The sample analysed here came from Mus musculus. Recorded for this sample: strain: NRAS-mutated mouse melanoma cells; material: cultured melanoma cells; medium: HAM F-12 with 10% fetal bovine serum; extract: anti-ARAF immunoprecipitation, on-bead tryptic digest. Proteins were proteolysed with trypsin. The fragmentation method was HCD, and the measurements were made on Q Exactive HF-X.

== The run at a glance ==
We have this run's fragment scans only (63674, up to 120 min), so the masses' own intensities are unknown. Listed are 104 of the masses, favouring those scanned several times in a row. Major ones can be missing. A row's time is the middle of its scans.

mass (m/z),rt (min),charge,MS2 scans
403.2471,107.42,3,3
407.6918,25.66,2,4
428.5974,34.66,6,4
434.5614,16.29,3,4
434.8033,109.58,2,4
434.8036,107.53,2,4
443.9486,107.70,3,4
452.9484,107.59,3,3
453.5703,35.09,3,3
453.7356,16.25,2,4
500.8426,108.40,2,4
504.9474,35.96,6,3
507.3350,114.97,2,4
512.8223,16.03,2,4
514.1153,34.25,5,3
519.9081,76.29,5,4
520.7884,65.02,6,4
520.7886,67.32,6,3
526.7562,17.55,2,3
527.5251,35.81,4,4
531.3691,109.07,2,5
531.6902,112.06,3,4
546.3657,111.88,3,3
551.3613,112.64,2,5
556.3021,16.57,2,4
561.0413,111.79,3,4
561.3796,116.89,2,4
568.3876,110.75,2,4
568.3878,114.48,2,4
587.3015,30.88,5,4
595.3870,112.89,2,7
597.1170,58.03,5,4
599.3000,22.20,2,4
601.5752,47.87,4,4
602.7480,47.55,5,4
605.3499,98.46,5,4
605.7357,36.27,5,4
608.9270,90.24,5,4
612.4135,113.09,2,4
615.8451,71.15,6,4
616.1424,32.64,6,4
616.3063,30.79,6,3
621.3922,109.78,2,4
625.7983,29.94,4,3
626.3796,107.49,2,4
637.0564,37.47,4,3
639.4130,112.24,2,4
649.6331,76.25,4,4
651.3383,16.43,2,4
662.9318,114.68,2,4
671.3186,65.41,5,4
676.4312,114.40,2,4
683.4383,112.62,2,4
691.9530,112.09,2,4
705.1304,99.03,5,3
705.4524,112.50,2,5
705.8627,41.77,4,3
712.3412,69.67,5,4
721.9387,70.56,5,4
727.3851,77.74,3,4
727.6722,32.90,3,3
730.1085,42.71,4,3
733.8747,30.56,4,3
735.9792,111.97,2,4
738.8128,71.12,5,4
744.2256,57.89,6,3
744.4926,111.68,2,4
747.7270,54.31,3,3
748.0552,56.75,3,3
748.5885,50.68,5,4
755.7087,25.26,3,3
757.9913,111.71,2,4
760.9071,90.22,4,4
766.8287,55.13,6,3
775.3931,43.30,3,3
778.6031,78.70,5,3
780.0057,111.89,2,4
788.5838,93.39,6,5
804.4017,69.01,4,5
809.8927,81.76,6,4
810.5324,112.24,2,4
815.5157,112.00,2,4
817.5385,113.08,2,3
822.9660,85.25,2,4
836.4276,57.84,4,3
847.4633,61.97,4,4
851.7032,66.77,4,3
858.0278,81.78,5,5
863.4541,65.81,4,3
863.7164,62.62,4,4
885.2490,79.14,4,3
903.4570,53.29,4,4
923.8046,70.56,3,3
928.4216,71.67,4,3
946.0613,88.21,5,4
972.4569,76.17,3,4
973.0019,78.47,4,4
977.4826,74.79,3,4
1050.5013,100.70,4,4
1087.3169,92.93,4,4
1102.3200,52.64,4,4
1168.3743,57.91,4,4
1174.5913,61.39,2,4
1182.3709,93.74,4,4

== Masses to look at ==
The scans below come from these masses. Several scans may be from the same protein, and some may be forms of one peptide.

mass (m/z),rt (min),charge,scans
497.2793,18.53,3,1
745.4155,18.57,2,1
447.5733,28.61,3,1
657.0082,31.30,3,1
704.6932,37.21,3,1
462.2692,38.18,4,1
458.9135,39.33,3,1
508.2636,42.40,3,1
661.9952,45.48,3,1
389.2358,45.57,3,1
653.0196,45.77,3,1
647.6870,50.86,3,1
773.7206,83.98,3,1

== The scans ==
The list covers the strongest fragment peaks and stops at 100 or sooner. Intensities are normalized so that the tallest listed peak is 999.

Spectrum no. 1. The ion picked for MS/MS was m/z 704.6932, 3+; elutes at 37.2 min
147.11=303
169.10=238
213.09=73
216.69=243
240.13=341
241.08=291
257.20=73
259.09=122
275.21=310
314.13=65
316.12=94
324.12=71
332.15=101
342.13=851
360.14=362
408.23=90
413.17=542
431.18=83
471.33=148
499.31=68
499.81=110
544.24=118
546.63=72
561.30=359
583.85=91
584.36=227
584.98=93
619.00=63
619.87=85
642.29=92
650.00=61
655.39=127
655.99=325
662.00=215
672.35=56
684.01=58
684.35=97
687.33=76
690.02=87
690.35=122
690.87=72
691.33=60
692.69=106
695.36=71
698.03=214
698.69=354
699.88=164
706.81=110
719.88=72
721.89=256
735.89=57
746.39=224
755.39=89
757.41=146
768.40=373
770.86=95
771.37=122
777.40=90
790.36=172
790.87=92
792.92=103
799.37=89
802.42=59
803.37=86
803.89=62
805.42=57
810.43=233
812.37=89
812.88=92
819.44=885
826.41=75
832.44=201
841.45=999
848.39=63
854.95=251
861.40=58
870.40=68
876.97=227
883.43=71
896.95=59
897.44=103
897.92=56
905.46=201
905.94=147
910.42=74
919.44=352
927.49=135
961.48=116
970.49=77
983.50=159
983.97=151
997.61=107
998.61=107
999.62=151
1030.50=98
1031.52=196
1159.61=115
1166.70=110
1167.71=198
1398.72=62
Assignment: no reliable match

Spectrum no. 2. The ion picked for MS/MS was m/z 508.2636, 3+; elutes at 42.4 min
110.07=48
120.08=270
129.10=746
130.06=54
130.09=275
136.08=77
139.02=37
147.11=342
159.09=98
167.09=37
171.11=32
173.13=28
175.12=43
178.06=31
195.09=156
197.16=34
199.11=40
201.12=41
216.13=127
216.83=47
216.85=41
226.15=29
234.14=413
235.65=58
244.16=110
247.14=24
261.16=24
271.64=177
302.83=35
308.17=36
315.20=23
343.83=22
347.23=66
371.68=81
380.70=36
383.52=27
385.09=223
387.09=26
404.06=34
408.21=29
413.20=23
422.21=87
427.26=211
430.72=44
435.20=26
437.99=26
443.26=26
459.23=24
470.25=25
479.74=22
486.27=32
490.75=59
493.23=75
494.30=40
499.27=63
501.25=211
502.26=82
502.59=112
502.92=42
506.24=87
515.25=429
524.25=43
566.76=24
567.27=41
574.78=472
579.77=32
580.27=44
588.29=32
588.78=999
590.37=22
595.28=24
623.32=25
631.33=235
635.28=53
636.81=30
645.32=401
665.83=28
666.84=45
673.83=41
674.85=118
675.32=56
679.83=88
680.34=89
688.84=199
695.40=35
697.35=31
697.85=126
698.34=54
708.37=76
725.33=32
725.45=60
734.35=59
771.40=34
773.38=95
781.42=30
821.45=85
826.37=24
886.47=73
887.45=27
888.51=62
Assignment: NRRDAETWFLSK
Conf.: 99%
From: Keratin, type I cytoskeletal 16 (KRT16, P08779, Homo sapiens) (or a close relative), a common contaminant
Labelled peaks: 120.08 = imm. F; 129.10 = y1-H2O; 130.09 = y1-NH3; 147.11 = y1; 159.09 = imm. W; 173.13 = internal LS-CO; 201.12 = internal LS; 216.13 = y2-H2O; 234.14 = y2; 261.16 = internal FL; 271.64 = b4(2+); 347.23 = y3; 371.68 = b6(2+); 413.20 = b7-H2O(2+); 422.21 = b7(2+); 427.26 = b3; 435.20 = internal TWF; 470.25 = y11(3+); 494.30 = y4; 502.26 = prec-H2O(3+); 502.59 = prec-H2O(3+) iso1; 506.24 = b8-H2O(2+); 515.25 = b8(2+); 579.77 = b9-H2O(2+); 580.27 = b9-NH3(2+); 588.78 = b9(2+); 636.81 = b10-NH3(2+); 645.32 = b10(2+); 679.83 = b11-H2O(2+); 680.34 = b11-H2O(2+) iso1; 688.84 = b11(2+); 725.33 = b6-NH3; 826.37 = b7-NH3

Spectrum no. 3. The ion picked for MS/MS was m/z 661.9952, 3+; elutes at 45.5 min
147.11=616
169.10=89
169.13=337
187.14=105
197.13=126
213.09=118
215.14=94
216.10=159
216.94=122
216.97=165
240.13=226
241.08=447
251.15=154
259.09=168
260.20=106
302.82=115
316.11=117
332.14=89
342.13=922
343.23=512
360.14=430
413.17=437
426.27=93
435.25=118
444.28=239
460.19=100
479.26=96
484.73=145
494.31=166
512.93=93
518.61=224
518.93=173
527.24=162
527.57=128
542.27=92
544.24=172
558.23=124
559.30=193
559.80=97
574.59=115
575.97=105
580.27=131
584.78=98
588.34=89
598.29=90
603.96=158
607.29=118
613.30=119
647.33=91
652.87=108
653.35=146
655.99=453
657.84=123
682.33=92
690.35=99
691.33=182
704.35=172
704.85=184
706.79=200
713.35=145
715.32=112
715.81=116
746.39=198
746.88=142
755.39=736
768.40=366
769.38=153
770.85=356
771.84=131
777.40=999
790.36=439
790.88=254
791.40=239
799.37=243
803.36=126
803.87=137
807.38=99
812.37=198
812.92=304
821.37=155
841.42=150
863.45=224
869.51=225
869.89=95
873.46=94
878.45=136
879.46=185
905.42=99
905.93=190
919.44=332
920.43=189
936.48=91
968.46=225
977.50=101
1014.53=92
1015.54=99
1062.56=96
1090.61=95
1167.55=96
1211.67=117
Assignment: none found

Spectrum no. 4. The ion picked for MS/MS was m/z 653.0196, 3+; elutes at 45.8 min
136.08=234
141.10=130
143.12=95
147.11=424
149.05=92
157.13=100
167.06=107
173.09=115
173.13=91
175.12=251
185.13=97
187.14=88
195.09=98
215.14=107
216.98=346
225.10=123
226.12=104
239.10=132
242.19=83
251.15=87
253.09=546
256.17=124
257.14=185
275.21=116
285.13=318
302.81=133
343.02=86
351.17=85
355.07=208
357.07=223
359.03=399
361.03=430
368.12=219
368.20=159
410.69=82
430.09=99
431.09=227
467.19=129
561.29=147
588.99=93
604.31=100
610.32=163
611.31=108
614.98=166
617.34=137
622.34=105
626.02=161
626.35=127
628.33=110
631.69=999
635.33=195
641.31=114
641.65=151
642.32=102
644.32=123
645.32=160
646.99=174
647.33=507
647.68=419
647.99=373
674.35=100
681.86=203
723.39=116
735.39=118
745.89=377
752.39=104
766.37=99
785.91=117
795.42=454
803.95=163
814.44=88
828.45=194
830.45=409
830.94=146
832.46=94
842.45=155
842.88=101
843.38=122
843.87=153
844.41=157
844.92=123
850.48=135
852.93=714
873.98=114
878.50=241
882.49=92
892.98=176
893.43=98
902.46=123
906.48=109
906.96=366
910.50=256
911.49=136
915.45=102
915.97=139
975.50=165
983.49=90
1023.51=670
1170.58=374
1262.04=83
Assignment: HGVGRIDIVENRFIGM[Oxidation]K
Conf.: 90%
From: Argininosuccinate synthase (Ass1, P16460)
Labelled peaks: 147.11 = y1; 195.09 = b2; 351.17 = b4; 368.20 = b7(2+); 631.69 = prec-CH4SO(3+); 735.39 = b7; 795.42 = b14-NH3(2+); 803.95 = b14(2+); 830.45 = b8-H2O; 832.46 = b15(2+); 878.50 = y16-CH4SO(2+); 910.50 = y16(2+)

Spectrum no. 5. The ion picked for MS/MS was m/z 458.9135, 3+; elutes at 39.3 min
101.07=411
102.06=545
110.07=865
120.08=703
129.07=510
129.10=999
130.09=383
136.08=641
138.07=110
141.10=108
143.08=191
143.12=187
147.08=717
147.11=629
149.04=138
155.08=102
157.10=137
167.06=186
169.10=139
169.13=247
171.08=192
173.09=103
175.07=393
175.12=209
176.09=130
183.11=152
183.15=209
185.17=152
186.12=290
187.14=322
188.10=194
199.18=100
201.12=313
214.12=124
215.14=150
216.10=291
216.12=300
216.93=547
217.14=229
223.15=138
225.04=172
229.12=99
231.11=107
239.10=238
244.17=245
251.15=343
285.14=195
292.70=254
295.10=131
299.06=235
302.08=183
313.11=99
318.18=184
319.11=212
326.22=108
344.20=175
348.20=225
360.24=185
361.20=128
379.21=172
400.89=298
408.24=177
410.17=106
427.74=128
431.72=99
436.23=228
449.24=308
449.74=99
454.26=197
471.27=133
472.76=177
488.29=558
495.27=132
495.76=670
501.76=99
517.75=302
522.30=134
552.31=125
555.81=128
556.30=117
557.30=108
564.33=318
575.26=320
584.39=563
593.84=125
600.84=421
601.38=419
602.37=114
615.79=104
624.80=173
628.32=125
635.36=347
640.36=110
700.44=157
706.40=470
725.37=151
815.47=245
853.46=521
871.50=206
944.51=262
Assignment: SSPLHFAAGFGRK
Conf.: 99%
From: Poly [ADP-ribose] polymerase tankyrase-1 (Tnks, Q6PFX9)
Labelled peaks: 110.07 = imm. H; 120.08 = imm. F; 129.10 = y1-H2O; 130.09 = y1-NH3; 147.08 = a2; 147.11 = y1; 175.07 = b2; 318.18 = y6(2+); 348.20 = internal PLH; 360.24 = y3; 361.20 = internal FGR; 400.89 = y11(3+); 495.27 = internal PLHF; 495.76 = y9(2+); 552.31 = y10(2+); 564.33 = y5; 600.84 = y11(2+); 635.36 = y6; 706.40 = y7; 853.46 = y8

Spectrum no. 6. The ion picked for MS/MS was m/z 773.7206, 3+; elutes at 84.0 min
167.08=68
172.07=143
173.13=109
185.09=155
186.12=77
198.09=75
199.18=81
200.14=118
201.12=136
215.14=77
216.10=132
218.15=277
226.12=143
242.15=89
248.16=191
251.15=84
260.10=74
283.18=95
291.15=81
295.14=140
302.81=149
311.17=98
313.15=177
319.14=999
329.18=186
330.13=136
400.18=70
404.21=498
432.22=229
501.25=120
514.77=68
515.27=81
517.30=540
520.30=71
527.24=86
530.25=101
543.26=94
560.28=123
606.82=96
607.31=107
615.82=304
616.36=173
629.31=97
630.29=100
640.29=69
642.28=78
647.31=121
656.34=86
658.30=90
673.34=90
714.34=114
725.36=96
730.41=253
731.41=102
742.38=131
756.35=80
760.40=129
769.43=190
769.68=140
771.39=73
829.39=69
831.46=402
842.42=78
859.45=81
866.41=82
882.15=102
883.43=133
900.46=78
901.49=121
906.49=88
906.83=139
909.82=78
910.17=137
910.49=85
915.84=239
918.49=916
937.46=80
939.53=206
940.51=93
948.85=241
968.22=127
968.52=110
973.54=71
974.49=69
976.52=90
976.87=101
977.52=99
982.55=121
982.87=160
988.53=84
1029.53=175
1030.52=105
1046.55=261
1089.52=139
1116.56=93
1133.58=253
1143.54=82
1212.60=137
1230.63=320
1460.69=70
Assignment: not identified

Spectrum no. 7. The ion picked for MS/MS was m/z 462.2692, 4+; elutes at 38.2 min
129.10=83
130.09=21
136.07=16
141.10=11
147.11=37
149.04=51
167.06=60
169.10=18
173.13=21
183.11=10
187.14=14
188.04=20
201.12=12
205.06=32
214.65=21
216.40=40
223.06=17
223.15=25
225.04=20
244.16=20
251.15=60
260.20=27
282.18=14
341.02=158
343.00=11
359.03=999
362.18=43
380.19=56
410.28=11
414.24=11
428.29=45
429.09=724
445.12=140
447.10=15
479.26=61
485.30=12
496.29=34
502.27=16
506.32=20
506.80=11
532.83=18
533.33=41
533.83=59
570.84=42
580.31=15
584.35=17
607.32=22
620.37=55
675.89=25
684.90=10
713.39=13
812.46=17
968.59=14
Assignment: HLEVQVEVREAKPALK
Conf.: 99%
From: Band 4.1-like protein 2 (Epb41l2, O70318)
Labelled peaks: 129.10 = y1-H2O; 130.09 = y1-NH3; 147.11 = y1; 214.65 = y4(2+); 223.15 = a2; 251.15 = b2; 260.20 = y2; 362.18 = b3-H2O; 380.19 = b3; 428.29 = y4; 479.26 = b4; 506.32 = y9(2+); 570.84 = y10(2+); 607.32 = b5; 620.37 = y11(2+); 675.89 = y12-NH3(2+)

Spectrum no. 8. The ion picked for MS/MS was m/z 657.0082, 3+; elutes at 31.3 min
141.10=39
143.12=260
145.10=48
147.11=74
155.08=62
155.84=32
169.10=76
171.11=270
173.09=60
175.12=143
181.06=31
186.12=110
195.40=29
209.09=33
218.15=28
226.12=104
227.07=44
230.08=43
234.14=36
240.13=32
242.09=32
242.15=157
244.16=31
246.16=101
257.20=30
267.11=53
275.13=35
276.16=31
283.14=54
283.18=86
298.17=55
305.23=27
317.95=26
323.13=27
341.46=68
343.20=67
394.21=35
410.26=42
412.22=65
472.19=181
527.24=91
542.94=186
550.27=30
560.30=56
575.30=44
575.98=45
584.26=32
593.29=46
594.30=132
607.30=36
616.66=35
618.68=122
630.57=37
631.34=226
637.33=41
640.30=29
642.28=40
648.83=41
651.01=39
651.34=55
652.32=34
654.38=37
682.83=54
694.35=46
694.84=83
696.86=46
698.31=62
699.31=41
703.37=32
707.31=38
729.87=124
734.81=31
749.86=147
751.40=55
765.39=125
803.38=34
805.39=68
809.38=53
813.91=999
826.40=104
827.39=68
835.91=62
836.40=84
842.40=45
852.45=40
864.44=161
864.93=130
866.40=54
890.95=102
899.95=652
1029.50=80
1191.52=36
Assignment: AVATPAAAAAEEERQAREK
Conf.: 99%
From: Large neutral amino acids transporter small subunit 1 (Slc7a5, Q9Z127)
Labelled peaks: 141.10 = internal PA-CO; 143.12 = a2; 145.10 = internal AT-CO; 147.11 = y1; 155.08 = internal AT-H2O; 169.10 = internal PA; 171.11 = b2; 173.09 = internal AT; 240.13 = internal PAA; 242.15 = b3; 276.16 = y2; 343.20 = b4; 694.35 = y12(2+); 729.87 = y13(2+); 765.39 = y14(2+); 805.39 = y15-NH3(2+); 813.91 = y15(2+); 890.95 = y17-H2O(2+); 899.95 = y17(2+)

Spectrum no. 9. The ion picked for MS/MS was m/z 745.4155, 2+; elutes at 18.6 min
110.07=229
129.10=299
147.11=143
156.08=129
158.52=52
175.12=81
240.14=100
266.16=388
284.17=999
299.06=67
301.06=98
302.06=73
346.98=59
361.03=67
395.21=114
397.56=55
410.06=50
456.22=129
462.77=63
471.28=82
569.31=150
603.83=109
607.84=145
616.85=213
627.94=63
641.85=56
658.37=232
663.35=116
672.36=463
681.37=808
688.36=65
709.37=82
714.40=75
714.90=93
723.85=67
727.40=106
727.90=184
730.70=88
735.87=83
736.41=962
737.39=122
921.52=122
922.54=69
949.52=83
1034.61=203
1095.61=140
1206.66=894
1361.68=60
Assignment: KEHTGRLVIGDHK
Conf.: 99%
From: Small acidic protein (Smap, Q9R0P4)
Labelled peaks: 110.07 = imm. H; 129.10 = y1-H2O; 147.11 = y1; 240.14 = b2-H2O; 266.16 = y2-H2O; 284.17 = y2; 395.21 = b3; 456.22 = y4; 569.31 = y5; 603.83 = b11(2+); 607.84 = y11-H2O(2+); 616.85 = y11(2+); 663.35 = b12-H2O(2+); 672.36 = b12(2+); 681.37 = y12(2+); 709.37 = b6; 736.41 = prec-H2O(2+); 921.52 = b8; 1034.61 = b9; 1095.61 = y10; 1206.66 = b11

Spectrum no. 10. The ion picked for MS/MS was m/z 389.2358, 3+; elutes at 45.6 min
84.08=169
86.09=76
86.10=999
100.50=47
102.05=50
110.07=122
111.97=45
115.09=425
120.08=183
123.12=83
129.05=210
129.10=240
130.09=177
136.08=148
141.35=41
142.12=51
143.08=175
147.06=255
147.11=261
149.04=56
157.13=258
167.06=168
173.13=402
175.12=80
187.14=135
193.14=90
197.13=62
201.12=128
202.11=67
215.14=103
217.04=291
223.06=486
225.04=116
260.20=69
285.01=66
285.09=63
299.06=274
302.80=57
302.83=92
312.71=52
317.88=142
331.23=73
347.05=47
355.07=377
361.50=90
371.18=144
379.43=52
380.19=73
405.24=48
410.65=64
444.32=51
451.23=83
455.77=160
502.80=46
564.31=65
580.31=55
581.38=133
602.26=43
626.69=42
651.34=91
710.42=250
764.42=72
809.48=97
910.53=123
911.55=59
Assignment: AAITVEHLAIK
Conf.: 99%
From: Nucleolar RNA helicase 2 (Ddx21, Q9JIK5)
Labelled peaks: 84.08 = imm. K-NH3; 86.10 = imm. L/I; 102.05 = imm. E; 110.07 = imm. H; 115.09 = a2; 129.10 = y1-H2O; 130.09 = y1-NH3; 143.08 = b2; 147.11 = y1; 260.20 = y2; 331.23 = y3; 380.19 = internal EHL; 405.24 = y7(2+); 444.32 = y4; 451.23 = internal EHLA; 455.77 = y8(2+); 581.38 = y5; 710.42 = y6; 809.48 = y7; 910.53 = y8

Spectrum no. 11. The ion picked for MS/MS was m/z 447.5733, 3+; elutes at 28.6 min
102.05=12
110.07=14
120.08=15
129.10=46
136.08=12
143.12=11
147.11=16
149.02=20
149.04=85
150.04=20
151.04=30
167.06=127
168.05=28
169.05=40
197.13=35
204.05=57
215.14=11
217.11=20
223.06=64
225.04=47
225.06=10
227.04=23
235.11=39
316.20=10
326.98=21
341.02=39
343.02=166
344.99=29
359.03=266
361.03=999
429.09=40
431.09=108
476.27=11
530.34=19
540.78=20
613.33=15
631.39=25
Assignment: ELEEKVSELHK
Conf.: 60%
From: Band 4.1-like protein 2 (Epb41l2, O70318), if the peptide is right
Labelled peaks: 102.05 = a1; 110.07 = imm. H; 129.10 = y1-H2O; 147.11 = y1; 215.14 = a2; 476.27 = y8-H2O(2+); 540.78 = y9-H2O(2+); 613.33 = y5

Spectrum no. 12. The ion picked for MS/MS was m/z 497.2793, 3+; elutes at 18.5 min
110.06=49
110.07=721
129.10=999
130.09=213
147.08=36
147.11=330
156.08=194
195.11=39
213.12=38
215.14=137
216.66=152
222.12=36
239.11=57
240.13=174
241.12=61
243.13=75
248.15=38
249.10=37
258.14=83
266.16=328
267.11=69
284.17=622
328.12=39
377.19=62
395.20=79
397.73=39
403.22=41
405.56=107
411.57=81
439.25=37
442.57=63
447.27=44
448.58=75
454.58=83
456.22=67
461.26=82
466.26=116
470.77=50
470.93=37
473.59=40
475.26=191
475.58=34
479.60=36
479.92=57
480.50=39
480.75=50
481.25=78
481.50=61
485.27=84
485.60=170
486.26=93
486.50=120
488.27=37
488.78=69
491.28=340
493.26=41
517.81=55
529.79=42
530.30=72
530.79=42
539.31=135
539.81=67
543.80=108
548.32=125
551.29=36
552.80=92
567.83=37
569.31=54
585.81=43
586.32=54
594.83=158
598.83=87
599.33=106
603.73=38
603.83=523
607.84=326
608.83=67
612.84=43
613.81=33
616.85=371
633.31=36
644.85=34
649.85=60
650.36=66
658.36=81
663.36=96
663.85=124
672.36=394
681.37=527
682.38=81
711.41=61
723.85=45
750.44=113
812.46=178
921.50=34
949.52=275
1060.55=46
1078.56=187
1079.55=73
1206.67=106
The same neutral mass as scan 9, in a different charge state and at about the same time. The peaks in common include that scan's b11(2+), b12(2+), y1, y2, y4, y5, y11(2+) and y12(2+).
Assignment: KEHTGRLVIGDHK
Conf.: 99%
From: Small acidic protein (Smap, Q9R0P4)
Labelled peaks: 110.07 = imm. H; 129.10 = y1-H2O; 130.09 = y1-NH3; 147.11 = y1; 239.11 = internal HT; 240.13 = b2-H2O; 241.12 = b2-NH3; 249.10 = internal EH-H2O; 258.14 = b2; 266.16 = y2-H2O; 267.11 = internal EH; 284.17 = y2; 377.19 = b3-H2O; 395.20 = b3; 403.22 = b7-NH3(2+); 411.57 = y11(3+); 454.58 = y12(3+); 456.22 = y4; 461.26 = b8(2+); 491.28 = prec-H2O(3+); 517.81 = b9(2+); 539.31 = y10-H2O(2+); 539.81 = y10-NH3(2+); 548.32 = y10(2+); 551.29 = y5-H2O; 569.31 = y5; 594.83 = b11-H2O(2+); 603.83 = b11(2+); 607.84 = y11-H2O(2+); 616.85 = y11(2+); 650.36 = y6-H2O; 663.36 = b12-H2O(2+); 663.85 = b12-NH3(2+); 672.36 = b12(2+); 681.37 = y12(2+); 1206.67 = b11

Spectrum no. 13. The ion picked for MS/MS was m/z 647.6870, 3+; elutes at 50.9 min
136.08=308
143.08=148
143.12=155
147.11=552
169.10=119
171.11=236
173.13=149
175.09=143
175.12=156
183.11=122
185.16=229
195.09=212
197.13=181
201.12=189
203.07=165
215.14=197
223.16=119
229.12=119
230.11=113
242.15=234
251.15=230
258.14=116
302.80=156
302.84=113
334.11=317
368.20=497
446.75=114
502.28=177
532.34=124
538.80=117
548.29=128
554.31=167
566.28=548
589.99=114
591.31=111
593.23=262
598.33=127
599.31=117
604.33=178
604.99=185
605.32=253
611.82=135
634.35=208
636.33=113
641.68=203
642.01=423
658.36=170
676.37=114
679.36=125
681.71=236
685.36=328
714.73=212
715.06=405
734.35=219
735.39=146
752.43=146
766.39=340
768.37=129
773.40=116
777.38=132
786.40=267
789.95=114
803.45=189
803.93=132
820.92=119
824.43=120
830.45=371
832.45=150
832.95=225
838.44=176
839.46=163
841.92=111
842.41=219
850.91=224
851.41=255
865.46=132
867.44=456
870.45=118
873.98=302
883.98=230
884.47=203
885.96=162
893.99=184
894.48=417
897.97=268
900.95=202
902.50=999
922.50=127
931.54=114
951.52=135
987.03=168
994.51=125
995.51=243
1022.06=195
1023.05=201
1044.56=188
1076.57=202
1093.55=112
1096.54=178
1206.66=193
Relative to scan 4, this peptide measures about 16.00 Da lighter. The peaks in common include scan 4's b2, b7, b7(2+), b14(2+), b15(2+) and y1. Shifted by that mass, divided by the ion's charge: that scan's y16(2+) to 902.50.
Assignment: HGVGRIDIVENRFIGMK
Conf.: 99%
From: Argininosuccinate synthase (Ass1, P16460)
Labelled peaks: 147.11 = y1; 195.09 = b2; 368.20 = b7(2+); 538.80 = b10(2+); 641.68 = prec-H2O(3+); 642.01 = prec-NH3(3+); 735.39 = b7; 803.93 = b14(2+); 832.45 = b15(2+); 832.95 = b15(2+) iso1; 865.46 = y7; 873.98 = y15(2+); 893.99 = y16-NH3(2+); 897.97 = b16(2+); 902.50 = y16(2+); 994.51 = y8; 1076.57 = b10; 1206.66 = y10

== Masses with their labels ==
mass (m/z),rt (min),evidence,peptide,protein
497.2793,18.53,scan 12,KEHTGRLVIGDHK,Smap
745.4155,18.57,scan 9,KEHTGRLVIGDHK,Smap
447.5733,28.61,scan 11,ELEEKVSELHK (uncertain),"Epb41l2, if the peptide is right"
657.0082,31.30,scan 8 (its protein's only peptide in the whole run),AVATPAAAAAEEERQAREK,Slc7a5 (rests on one peptide)
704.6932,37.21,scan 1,unknown,-
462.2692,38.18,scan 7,HLEVQVEVREAKPALK,Epb41l2
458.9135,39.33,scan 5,SSPLHFAAGFGRK,Tnks
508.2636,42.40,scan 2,NRRDAETWFLSK,"KRT16 of Homo sapiens (or a close relative), a contaminant"
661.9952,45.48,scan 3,unknown,-
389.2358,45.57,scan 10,AAITVEHLAIK,Ddx21
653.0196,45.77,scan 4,HGVGRIDIVENRFIGM[Oxidation]K,Ass1
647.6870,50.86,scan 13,HGVGRIDIVENRFIGMK,Ass1
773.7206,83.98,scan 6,unknown,-